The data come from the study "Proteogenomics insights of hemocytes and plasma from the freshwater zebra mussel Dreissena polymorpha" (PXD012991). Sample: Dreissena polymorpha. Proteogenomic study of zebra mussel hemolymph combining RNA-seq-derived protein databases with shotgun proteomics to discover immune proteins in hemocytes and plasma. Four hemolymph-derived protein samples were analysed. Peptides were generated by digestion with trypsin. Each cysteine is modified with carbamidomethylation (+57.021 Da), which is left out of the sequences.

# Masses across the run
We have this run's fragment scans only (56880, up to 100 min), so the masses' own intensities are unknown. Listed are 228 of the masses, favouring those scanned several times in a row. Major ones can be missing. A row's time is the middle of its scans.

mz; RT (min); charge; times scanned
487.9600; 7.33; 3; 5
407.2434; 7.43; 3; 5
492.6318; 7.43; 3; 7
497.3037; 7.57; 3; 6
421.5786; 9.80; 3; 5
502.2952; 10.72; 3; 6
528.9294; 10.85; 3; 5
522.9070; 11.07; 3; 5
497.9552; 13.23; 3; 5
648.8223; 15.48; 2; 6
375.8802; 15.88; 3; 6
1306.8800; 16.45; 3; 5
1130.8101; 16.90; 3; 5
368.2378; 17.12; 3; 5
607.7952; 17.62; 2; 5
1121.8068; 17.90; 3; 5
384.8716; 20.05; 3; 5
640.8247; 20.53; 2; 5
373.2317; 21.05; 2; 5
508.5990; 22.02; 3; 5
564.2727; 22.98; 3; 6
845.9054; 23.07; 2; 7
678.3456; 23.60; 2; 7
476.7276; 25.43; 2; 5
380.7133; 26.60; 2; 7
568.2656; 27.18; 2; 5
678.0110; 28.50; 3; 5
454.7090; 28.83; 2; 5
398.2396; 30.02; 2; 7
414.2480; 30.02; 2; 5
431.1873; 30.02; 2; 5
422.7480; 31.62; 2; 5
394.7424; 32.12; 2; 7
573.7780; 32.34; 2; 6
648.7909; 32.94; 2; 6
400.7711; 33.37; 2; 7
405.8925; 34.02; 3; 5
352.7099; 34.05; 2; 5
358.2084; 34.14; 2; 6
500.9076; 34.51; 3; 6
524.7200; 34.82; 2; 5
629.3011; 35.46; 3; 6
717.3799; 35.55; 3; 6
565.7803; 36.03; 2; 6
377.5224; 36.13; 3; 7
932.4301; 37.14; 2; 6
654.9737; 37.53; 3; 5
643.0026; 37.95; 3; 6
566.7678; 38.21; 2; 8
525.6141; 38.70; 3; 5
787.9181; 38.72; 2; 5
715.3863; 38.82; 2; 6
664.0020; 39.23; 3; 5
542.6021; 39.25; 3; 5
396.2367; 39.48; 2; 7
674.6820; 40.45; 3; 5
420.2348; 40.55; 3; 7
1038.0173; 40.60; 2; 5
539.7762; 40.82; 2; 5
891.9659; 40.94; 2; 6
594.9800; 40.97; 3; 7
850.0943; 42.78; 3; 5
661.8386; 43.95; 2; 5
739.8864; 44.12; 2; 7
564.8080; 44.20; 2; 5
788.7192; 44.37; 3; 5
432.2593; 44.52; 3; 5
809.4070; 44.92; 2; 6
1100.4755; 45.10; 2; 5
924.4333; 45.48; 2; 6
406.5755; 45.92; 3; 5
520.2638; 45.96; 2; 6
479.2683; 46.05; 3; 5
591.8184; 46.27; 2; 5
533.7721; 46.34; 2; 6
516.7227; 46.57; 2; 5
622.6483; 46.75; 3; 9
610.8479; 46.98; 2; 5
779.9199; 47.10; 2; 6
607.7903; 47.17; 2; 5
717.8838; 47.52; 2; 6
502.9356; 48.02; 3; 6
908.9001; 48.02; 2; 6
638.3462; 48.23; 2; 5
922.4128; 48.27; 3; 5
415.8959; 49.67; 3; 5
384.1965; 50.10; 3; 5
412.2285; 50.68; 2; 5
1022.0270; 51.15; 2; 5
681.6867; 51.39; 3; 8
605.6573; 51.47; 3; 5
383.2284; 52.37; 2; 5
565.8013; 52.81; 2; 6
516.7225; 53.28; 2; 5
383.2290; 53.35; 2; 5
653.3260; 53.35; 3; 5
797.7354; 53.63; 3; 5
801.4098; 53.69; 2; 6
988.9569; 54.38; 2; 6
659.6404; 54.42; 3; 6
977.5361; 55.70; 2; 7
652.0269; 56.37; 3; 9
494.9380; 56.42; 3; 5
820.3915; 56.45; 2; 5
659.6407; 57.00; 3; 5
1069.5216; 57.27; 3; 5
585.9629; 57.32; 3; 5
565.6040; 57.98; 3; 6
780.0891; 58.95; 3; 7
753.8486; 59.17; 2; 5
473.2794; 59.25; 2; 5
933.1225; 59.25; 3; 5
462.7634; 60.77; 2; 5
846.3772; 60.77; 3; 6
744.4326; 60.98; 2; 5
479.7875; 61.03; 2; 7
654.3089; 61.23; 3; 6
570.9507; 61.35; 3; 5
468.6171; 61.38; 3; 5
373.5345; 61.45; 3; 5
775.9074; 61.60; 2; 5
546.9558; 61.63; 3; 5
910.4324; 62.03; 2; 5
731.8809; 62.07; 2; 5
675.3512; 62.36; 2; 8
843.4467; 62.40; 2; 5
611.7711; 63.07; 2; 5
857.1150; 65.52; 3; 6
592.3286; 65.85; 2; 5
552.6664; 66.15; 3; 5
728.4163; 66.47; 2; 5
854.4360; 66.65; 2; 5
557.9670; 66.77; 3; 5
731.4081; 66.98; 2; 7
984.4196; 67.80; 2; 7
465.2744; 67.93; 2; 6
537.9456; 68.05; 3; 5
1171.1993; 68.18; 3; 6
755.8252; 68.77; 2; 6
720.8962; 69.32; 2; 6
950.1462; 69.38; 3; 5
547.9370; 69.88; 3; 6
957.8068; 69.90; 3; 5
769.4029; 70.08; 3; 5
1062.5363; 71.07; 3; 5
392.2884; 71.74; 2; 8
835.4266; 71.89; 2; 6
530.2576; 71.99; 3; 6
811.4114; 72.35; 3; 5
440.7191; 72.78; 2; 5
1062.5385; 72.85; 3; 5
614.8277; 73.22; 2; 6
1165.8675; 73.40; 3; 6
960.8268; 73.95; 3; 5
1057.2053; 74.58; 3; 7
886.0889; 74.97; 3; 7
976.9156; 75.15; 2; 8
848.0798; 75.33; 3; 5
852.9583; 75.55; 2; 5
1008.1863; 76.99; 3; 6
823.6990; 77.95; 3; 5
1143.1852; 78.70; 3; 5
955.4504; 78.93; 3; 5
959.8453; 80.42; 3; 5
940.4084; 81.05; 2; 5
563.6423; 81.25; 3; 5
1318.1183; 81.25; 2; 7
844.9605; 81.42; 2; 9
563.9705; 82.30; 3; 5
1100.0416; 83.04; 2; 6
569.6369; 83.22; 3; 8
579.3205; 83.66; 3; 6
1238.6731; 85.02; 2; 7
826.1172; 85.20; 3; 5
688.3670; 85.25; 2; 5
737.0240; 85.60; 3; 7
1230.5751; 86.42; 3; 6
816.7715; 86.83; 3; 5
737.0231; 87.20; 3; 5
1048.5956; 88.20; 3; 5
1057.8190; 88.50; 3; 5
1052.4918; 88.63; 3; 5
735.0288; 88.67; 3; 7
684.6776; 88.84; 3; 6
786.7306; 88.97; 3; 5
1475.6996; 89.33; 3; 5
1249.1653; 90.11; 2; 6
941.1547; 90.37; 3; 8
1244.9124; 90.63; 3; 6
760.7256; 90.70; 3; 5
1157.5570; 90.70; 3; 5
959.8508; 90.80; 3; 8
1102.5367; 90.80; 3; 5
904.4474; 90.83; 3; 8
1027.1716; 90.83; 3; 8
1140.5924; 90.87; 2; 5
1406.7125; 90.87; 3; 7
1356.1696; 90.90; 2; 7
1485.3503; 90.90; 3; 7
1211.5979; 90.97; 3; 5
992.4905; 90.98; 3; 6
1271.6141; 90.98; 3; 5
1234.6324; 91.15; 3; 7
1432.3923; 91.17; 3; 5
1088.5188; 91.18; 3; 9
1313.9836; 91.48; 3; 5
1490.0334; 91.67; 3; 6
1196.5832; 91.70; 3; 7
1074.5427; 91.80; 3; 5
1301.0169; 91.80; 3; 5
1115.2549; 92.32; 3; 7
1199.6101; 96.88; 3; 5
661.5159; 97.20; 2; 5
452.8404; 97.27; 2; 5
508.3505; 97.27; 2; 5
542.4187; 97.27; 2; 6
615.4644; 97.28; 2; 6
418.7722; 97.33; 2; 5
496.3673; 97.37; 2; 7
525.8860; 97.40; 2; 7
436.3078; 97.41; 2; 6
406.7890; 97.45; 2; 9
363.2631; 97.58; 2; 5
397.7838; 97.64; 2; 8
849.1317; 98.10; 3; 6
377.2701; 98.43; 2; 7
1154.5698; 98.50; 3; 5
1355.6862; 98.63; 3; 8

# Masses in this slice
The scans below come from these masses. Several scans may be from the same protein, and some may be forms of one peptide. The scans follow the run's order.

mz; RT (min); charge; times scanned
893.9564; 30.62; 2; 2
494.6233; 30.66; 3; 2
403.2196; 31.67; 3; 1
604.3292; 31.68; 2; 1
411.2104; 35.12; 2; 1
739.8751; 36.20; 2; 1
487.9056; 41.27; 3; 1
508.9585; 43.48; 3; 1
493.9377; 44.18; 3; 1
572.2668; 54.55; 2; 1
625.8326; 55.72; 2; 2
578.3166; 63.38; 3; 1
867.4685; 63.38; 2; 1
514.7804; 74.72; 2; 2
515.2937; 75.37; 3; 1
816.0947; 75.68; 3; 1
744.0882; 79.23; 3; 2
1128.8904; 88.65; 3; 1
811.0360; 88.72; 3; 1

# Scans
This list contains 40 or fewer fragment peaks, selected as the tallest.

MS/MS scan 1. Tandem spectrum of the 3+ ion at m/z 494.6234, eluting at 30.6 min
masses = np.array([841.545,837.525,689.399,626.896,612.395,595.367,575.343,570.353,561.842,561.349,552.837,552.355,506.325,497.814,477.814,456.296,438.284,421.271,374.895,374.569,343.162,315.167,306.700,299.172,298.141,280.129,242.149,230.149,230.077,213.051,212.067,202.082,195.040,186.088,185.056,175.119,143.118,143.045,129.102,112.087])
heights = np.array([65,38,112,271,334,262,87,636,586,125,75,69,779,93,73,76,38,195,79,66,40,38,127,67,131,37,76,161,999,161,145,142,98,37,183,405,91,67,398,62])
Peak assignments: b2 (230.077); y9++ (506.325); y10++ (570.353); y10-NH3++ (561.842); y1 (175.119); y5 (612.395); y11++ (626.896); y5-NH3 (595.367); y7++ (421.271); int(TK) (230.149); b2-NH3 (213.051); b2-H2O (212.067); a2 (202.082); y5++ (306.700); y10-H2O++ (561.349); y9-NH3++ (497.814); int(IQ) (242.149); y8++ (477.814); int(IQG) (299.172); R-NH3 immonium (112.087); b3 (343.162); int(PAIR) (438.284); a3 (315.167); int(QG) (186.088)
Candidate peptides: {"DNIQGITKPAIRR": "99%"}

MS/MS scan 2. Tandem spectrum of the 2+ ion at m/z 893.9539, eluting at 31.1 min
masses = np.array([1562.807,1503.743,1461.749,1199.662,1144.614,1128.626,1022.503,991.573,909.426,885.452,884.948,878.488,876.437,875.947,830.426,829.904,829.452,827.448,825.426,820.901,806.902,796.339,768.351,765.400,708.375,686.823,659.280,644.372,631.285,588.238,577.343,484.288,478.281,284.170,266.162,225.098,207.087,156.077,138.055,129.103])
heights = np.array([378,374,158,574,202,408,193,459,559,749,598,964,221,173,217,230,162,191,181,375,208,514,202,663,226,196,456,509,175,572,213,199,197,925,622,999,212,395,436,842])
Peak assignments: b2 (225.098); y8 (878.488); y2 (284.170); y1-H2O (129.103); precursor-NH3++ (885.452); y7 (765.400); y2-H2O (266.162); precursor-H2O++ (884.948); y11 (1199.662); b5 (588.238); b8 (909.426); b7 (796.339); y9 (991.573); b6 (659.280); y10 (1128.626); y14 (1562.807); b15++ (820.901); b14 (1503.743); y6 (708.375); b2-H2O (207.087); y4 (484.288); b13-H2O++ (686.823); b9 (1022.503); y15++ (825.426); a6 (631.285); y13 (1461.749)
Candidate peptides: {"HSTFDAHILGSHSLHK": "99%"}

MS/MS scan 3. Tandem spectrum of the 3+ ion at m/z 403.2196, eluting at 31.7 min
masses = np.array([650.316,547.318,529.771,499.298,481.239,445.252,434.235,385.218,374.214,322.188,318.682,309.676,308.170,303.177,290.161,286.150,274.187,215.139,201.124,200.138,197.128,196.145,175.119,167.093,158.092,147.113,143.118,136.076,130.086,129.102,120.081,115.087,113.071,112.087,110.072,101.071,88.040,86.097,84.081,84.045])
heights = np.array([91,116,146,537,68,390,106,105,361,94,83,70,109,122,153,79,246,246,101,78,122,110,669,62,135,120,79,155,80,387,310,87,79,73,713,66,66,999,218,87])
Peak assignments: L/I immonium (86.097); y1 (175.119); y4 (445.252); y3 (374.214); F immonium (120.081); K-NH3 immonium (84.081); y1-NH3 (158.092); y2 (303.177); b6 (650.316); Q-NH3 immonium (84.045); y2-NH3 (286.150); b2 (200.138); R-NH3 immonium (112.087); D immonium (88.040); Q immonium (101.071)
Candidate peptides: {"AKTSFDLAAQR": "98%"}

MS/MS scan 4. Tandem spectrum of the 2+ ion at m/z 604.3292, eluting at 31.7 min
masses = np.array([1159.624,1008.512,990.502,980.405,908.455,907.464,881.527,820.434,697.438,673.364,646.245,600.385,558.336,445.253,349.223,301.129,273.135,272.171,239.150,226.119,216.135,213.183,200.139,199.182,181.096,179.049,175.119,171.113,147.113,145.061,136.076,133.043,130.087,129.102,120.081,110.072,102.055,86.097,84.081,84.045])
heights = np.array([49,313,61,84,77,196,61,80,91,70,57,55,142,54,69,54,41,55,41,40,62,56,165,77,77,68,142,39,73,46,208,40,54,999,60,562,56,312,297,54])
The same neutral mass as scan 3, in a different charge state and at about the same time. Shared peaks include scan 3's b2, y1 and y4.
Peak assignments: y9 (1008.512); L/I immonium (86.097); K-NH3 immonium (84.081); y8 (907.464); b2 (200.139); y5 (558.336); y1 (175.119); y7 (820.434); y6 (673.364); y9-H2O (990.502); F immonium (120.081); Q-NH3 immonium (84.045); y4 (445.253)
Candidate peptides: {"AKTSFDLAAQR": "90%"}

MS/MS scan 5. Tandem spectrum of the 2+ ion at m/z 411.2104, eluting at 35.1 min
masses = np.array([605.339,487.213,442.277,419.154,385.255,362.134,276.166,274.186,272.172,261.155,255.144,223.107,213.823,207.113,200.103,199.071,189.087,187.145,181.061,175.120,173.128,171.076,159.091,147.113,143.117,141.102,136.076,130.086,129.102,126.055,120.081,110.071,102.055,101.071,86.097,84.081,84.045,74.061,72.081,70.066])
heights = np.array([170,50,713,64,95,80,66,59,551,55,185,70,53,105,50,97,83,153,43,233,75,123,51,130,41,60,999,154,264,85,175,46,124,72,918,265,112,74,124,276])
Peak assignments: Y immonium (136.076); L/I immonium (86.097); y4 (442.277); y2 (272.172); P immonium (70.066); y1 (175.120); y2-NH3 (255.144); y5 (605.339); a1 (102.055); E-H2O immonium (84.045); b2-H2O (199.071); y3 (385.255); a2 (189.087); b3-H2O (362.134); b4-H2O (419.154)
Candidate peptides: {"ESYGLPR": "99%"}

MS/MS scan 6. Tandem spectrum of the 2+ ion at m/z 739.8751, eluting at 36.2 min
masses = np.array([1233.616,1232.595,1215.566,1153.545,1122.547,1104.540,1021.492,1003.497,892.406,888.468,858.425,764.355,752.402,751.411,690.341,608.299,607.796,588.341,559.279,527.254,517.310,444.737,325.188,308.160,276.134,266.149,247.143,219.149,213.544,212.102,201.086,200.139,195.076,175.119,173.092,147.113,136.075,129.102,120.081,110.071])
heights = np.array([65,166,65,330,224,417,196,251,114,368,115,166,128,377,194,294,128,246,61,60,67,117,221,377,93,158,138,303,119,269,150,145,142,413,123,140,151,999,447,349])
Peak assignments: F immonium (120.081); y9 (1104.540); y1 (175.119); y6 (751.411); y7 (888.468); H immonium (110.071); a2 (219.149); y10-NH3++ (608.299); y8 (1003.497); y5 (588.341); y11++ (690.341); y10 (1232.595); Y immonium (136.075); b2 (247.143); y10-H2O++ (607.796); y7++ (444.737); int(FQ) (276.134); y4 (517.310); y10-NH3 (1215.566)
Candidate peptides: {"VFQTDHYAQTIR": "99%"}

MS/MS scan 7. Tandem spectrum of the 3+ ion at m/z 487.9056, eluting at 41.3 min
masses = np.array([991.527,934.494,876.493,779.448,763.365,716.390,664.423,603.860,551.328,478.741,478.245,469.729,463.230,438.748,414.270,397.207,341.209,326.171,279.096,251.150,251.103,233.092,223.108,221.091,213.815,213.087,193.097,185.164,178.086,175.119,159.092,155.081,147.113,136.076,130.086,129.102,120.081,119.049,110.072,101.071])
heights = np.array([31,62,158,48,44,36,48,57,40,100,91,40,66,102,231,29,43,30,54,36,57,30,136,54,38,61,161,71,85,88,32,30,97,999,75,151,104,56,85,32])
Peak assignments: Y immonium (136.076); y4 (414.270); int(GY-CO) (193.097); y8 (876.493); y1-H2O (129.102); a2 (223.108); y8++ (438.748); y1 (147.113); H immonium (110.072); y1-NH3 (130.086); int(PDIH) (463.230); int(DP) (213.087); b2 (251.103); int(YD) (279.096); int(GY) (221.091); y6 (664.423); y7 (779.448); y5 (551.328); int(IH) (251.150); y9 (991.527); int(PDI) (326.171); int(PG) (155.081); b2-H2O (233.092)
Candidate peptides: {"YSGYDPDIHPGIK": "99%"}

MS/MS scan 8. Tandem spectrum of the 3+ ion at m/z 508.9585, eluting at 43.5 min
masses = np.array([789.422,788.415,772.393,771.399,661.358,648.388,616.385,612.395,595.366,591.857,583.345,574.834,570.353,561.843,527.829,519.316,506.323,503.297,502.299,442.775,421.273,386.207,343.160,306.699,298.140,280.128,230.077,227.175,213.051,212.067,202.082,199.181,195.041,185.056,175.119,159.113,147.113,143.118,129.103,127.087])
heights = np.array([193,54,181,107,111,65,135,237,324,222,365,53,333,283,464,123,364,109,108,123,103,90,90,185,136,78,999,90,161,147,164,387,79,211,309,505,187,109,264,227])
Relative to scan 1, this peptide measures about 43.01 Da heavier. Recurring here: that scan's b2, b3, y1, y5 and y5++. Shifted by that mass, divided by the ion's charge: that scan's y7++ to 442.775, y9++ to 527.829, y10++ to 591.857.
Peak assignments: b2 (230.077); y9++ (527.829); y10-NH3++ (583.345); y5-NH3 (595.366); y1 (175.119); y5 (612.395); y10++ (591.857); y5++ (306.699); a2 (202.082); b2-NH3 (213.051); b2-H2O (212.067); y7++ (442.775); y9-NH3++ (519.316); b3 (343.160)
Candidate peptides: {"DNIQGITK(+43.01)PAIRR": "85%"}

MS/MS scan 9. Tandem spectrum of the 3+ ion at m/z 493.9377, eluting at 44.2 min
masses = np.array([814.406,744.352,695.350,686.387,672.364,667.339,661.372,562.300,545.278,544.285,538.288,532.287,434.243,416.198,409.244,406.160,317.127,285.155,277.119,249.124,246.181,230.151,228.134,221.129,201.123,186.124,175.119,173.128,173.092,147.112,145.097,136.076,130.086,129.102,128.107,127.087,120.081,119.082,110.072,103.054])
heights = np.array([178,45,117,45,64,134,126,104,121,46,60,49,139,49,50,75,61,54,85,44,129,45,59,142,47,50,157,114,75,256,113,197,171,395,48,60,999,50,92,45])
Peak assignments: F immonium (120.081); y1-H2O (129.102); y1 (147.112); y1-NH3 (130.086); y4 (434.243); b13++ (667.339); y2 (246.181); y6 (661.372); y5-NH3 (545.278); y5 (562.300); b7 (672.364); int(QGM) (317.127); int(LN) (228.134); int(VQG) (285.155); int(VQGM) (416.198); b2 (230.151)
Candidate peptides: {"TKALNSGFVQGMVK": "99%"}

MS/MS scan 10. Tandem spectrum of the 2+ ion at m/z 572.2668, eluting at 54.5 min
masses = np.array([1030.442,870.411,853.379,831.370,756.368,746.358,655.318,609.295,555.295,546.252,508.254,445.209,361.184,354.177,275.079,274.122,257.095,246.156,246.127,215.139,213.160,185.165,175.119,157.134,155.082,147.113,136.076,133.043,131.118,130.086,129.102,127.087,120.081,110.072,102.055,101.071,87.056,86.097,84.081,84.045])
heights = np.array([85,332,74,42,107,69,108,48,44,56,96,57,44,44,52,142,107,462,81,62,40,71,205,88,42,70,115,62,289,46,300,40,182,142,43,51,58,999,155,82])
Peak assignments: L/I immonium (86.097); y2 (246.156); y7 (870.411); y1 (175.119); F immonium (120.081); b2 (274.122); y5 (655.318); y6 (756.368); y4 (508.254); y8 (1030.442); a2 (246.127); y7-NH3 (853.379); C(cam) immonium (133.043); N immonium (87.056); int(CN) (275.079); y3 (361.184)
Candidate peptides: {"LCNTFFDAR": "99%"}

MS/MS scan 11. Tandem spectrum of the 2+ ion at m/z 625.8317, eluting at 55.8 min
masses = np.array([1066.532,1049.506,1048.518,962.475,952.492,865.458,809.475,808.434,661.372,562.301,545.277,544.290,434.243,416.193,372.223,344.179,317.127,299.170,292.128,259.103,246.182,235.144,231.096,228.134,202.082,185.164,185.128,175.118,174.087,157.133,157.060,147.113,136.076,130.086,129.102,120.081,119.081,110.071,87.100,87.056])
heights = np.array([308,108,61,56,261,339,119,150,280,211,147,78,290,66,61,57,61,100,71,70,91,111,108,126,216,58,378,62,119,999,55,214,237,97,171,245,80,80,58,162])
Against scan 9, the neutral mass is about 229.14 Da lighter. Recurring here: scan 9's y1, y2, y4, y5 and y6.
Peak assignments: a2 (157.133); b2 (185.128); y8 (865.458); y10 (1066.532); y4 (434.243); y6 (661.372); y9 (952.492); F immonium (120.081); int(NS) (202.082); y1 (147.113); y5 (562.301); y1-H2O (129.102); N immonium (87.056); y7 (808.434); y5-NH3 (545.277); int(LN) (228.134); int(NS-CO) (174.087); y10-NH3 (1049.506); b3 (299.170); y1-NH3 (130.086); y2 (246.182); int(SGF) (292.128); int(NSG) (259.103); int(VQGM) (416.193); int(QGM) (317.127); y10-H2O (1048.518)
Candidate peptides: {"ALNSGFVQGMVK": "99%"}

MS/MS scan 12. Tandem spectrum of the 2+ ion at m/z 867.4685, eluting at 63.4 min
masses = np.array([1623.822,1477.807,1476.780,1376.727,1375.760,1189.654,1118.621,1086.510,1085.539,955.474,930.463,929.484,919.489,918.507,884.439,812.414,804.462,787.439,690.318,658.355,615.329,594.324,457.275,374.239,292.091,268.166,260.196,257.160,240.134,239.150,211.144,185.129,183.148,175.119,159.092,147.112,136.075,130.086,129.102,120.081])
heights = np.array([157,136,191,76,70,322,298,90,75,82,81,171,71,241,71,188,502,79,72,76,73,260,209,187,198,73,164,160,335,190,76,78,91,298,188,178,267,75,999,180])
Peak assignments: y1-H2O (129.102); y7 (804.462); b2-NH3 (240.134); y11 (1189.654); y10 (1118.621); Y immonium (136.075); y5 (594.324); y8 (918.507); y13 (1476.780); b2-H2O (239.150); W immonium (159.092); y3 (374.239); y1 (147.112); b8 (929.484); y2 (260.196); b2 (257.160); int(PL-CO) (183.148); y7-NH3 (787.439); int(PLGYNL) (658.355); int(PL) (211.144); y1-NH3 (130.086); int(PLG) (268.166); b5 (615.329)
Candidate peptides: {"KQTWASINPLGYNLK selected as M+1": "90%"}

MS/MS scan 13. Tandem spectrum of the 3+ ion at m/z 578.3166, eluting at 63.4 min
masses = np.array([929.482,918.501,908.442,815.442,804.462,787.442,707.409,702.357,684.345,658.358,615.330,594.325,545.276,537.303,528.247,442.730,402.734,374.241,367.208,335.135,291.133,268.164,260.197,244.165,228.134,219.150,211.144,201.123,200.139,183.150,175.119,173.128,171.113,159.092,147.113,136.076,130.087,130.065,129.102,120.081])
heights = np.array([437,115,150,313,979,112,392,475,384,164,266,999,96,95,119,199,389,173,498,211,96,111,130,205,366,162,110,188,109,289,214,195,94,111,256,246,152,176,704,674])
Peak assignments: y5 (594.325); y7 (804.462); y1-H2O (129.102); b2-H2O++ (120.081); b6 (702.357); b8 (929.482); y6 (707.409); y7++ (402.734); b6-H2O (684.345); int(IN) (228.134); b7 (815.442); int(PL-CO) (183.150); b5 (615.330); y1 (147.113); Y immonium (136.076); int(GYN) (335.135); int(SI-CO) (173.128); int(SI) (201.123); y3 (374.241); int(PLGYNL) (658.358); y1-NH3 (130.087); y2 (260.197); y8 (918.501); y7-NH3 (787.442); W immonium (159.092); int(PLG) (268.164); int(PL) (211.144); int(IN-CO) (200.139); y4 (537.303); int(LG) (171.113)
Candidate peptides: {"KQTWASINPLGYNLK": "99%"}

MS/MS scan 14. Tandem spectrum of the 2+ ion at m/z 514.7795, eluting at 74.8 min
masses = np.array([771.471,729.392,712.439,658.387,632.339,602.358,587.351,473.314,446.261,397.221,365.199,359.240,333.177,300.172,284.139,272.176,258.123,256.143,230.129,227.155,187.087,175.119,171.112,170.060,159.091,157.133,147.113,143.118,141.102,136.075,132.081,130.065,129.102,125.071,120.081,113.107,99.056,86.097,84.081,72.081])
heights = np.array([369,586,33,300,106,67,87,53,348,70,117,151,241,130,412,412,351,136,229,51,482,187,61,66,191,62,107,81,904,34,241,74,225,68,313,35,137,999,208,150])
Peak assignments: L/I immonium (86.097); y6 (729.392); a2 (272.176); y4 (446.261); y3 (333.177); y1-H2O (129.102); K-NH3 immonium (84.081); W immonium (159.091); b2 (300.172); y6++ (365.199); y1 (147.113); y5 (632.339); b3 (397.221)
Candidate peptides: {"LWPWIGEK": "99%"}
Probable co-eluting peptide: AWIAIDIAR, 2+, precursor 514.80. Ions: y1 (175.119); b2 (258.123); y3 (359.240); y5 (587.351); y6 (658.387); y7 (771.471)

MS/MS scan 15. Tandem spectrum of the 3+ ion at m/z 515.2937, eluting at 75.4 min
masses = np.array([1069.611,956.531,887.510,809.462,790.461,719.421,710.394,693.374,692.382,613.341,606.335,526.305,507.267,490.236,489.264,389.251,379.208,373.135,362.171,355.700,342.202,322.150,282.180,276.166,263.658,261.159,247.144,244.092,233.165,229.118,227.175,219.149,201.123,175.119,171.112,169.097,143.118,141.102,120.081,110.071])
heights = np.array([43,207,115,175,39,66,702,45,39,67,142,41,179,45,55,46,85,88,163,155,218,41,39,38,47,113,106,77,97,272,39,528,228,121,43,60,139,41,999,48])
Peak assignments: F immonium (120.081); y6 (710.394); a2 (219.149); int(DL) (229.118); int(DL-CO) (201.123); int(DLL) (342.202); y8 (956.531); y7 (809.462); b3 (362.171); y6++ (355.700); y1 (175.119); int(LF) (261.159); b2 (247.144); int(LF-CO) (233.165); y5 (613.341); H immonium (110.071); y4++ (263.658); y3 (389.251); y6-NH3 (693.374); y9 (1069.611); int(PSH) (322.150); y4 (526.305); int(LL) (227.175); y6-H2O (692.382); y2 (276.166)
Candidate peptides: {"FVDLLFVPSHITR": "99%"}

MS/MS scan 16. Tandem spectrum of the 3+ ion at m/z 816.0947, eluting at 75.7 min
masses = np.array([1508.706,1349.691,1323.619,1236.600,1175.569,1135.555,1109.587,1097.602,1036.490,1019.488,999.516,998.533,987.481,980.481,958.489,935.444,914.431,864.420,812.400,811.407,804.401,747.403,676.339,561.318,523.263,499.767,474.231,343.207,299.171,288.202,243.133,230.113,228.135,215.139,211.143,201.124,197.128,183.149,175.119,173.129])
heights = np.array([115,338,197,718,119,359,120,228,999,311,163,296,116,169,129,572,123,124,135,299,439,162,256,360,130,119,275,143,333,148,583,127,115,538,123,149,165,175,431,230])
Peak assignments: b2 (243.133); a2 (215.139); y7 (811.407); y3++ (197.128); y7-CH4SO (747.403); y4-NH3 (523.263); y10 (1109.587)
Candidate peptides: {"IELTQAEFGEAFGLKPSSM(+15.99)FVK selected as M+1": "40%"}

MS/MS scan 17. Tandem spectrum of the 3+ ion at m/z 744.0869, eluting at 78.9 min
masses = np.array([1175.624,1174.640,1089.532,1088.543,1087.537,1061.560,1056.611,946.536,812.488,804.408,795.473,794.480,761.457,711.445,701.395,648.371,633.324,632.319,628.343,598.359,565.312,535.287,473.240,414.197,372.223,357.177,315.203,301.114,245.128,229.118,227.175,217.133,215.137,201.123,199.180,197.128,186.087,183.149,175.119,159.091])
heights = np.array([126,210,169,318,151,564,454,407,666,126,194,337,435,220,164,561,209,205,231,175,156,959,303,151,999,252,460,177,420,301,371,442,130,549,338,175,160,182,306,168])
Peak assignments: y4 (372.223); y5 (535.287); b7 (812.488); y10 (1061.560); y6 (648.371); y2-NH3 (201.123); y3 (315.203); b9 (1056.611); int(PF-CO) (217.133); y7 (761.457); int(PF) (245.128); y9 (946.536); int(IL) (227.175); int(IL-CO) (199.180); b7-H2O (794.480); int(PFLD) (473.240); int(LD) (229.118); int(LNE) (357.177); b6 (711.445); y11 (1174.640); int(DGQ) (301.114); int(IT-H2O) (197.128); b5 (598.359); int(GQ) (186.087); int(LDGQ) (414.197); int(IT) (215.137)
Candidate peptides: {"KILNEITPFLDGQLIYGPAK": "99%"}

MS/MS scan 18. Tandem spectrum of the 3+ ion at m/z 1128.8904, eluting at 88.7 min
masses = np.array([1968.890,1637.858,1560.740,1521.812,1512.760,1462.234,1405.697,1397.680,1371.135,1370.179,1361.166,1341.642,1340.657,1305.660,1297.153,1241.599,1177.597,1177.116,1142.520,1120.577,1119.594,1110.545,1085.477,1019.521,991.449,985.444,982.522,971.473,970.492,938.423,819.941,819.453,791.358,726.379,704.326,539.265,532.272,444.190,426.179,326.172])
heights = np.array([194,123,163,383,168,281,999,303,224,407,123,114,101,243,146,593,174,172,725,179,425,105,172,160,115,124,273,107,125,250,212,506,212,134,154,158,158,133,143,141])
Peak assignments: y25++ (1405.697); y20++ (1119.594); y24++ (1370.179); y26++ (1462.234); y23++ (1305.660); y21++ (1177.116); y27++ (1512.760); y18++ (1019.521); y23-NH3++ (1297.153); b5-H2O (444.190); y14 (1637.858); y24-H2O++ (1361.166)
Candidate peptides: {"GMATTIAEQEDSIVVSDLTESVFGPLEFSRR": "90%"}

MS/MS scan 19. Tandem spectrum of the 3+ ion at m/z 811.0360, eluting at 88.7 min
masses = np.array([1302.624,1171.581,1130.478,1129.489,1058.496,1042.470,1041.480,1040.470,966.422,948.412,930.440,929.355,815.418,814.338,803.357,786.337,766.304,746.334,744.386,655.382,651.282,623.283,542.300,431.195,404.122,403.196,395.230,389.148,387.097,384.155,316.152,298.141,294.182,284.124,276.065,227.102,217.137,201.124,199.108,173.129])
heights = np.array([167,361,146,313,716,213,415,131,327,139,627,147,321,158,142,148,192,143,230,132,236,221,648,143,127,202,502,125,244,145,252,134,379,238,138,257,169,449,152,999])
Peak assignments: a2 (173.129); y8 (1058.496); y4 (542.300); y7 (930.440); y3 (395.230); b2 (201.124); y8-NH3 (1041.480); y2 (294.182); y9 (1171.581); b9 (966.422); y6 (815.418); b10 (1129.489); int(PE) (227.102); b3 (316.152); int(PEG) (284.124); int(PEGFGY) (651.282); y10 (1302.624); int(PE-CO) (199.108); int(GYY) (384.155); int(PEGF) (431.195); b7 (746.334); b8 (803.357); b9-H2O (948.412); int(DC) (276.065); b3-H2O (298.141); y5 (655.382); int(QDC) (404.122); int(DCI) (389.148)
Candidate peptides: {"SLDPEGFGYYMIQDCIFTFK": "99%"}

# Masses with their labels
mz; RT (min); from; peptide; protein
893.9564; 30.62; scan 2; HSTFDAHILGSHSLHK; Thiaminase-2/PQQC domain-containing protein (A0A9D4GTD5)
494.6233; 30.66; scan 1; DNIQGITKPAIRR; Histone H4 (A0A9D4BDI8)
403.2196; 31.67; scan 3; AKTSFDLAAQR; Thiaminase-2/PQQC domain-containing protein (A0A9D4GTD5)
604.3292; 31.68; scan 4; AKTSFDLAAQR; Thiaminase-2/PQQC domain-containing protein (A0A9D4GTD5)
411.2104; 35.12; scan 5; ESYGLPR; NAD(P)H oxidase (H2O2-forming) (A0A9D4KQH8)
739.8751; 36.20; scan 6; VFQTDHYAQTIR; NAD(P)H oxidase (H2O2-forming) (A0A9D4KQH8)
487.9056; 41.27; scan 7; YSGYDPDIHPGIK; NAD(P)H oxidase (H2O2-forming) (A0A9D4KQH8)
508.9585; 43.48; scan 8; DNIQGITK(+43.01)PAIRR; Histone H4 (A0A9D4BDI8)
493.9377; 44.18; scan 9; TKALNSGFVQGMVK; Thiaminase-2/PQQC domain-containing protein (A0A9D4GTD5)
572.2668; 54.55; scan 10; LCNTFFDAR; NAD(P)H oxidase (H2O2-forming) (A0A9D4KQH8)
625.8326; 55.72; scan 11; ALNSGFVQGMVK; Thiaminase-2/PQQC domain-containing protein (A0A9D4GTD5)
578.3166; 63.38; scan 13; KQTWASINPLGYNLK; NAD(P)H oxidase (H2O2-forming) (A0A9D4KQH8)
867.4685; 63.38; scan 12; KQTWASINPLGYNLK selected as M+1; NAD(P)H oxidase (H2O2-forming) (A0A9D4KQH8)
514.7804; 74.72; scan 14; LWPWIGEK; Thiaminase-2/PQQC domain-containing protein (A0A9D4GTD5)
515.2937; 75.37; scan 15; FVDLLFVPSHITR; NAD(P)H oxidase (H2O2-forming) (A0A9D4KQH8)
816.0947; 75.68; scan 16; IELTQAEFGEAFGLKPSSM(+15.99)FVK selected as M+1 (only a guess); NAD(P)H oxidase (H2O2-forming) (A0A9D4KQH8), if the peptide is right
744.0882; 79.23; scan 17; KILNEITPFLDGQLIYGPAK; NAD(P)H oxidase (H2O2-forming) (A0A9D4KQH8)
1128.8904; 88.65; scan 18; GMATTIAEQEDSIVVSDLTESVFGPLEFSRR; NAD(P)H oxidase (H2O2-forming) (A0A9D4KQH8)
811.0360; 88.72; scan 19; SLDPEGFGYYMIQDCIFTFK; Thiaminase-2/PQQC domain-containing protein (A0A9D4GTD5)

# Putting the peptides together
- Scans 2, 3, 4, 9, 11, 14 and 19: 6 peptides of Thiaminase-2/PQQC domain-containing protein (DPMN_125119, A0A9D4GTD5). These scans cover residues 9-24, 50-63, 65-95 and 166-173 of its 216 residues.
- Scans 5, 6, 7, 10, 12, 13, 15, 17 and 18: 8 peptides of NAD(P)H oxidase (H2O2-forming) (DPMN_117365, A0A9D4KQH8). These scans cover residues 159-178, 333-345, 391-399, 412-442, 465-486, 720-732 and 974-985 of its 1617 residues. Scan 16 may belong here too.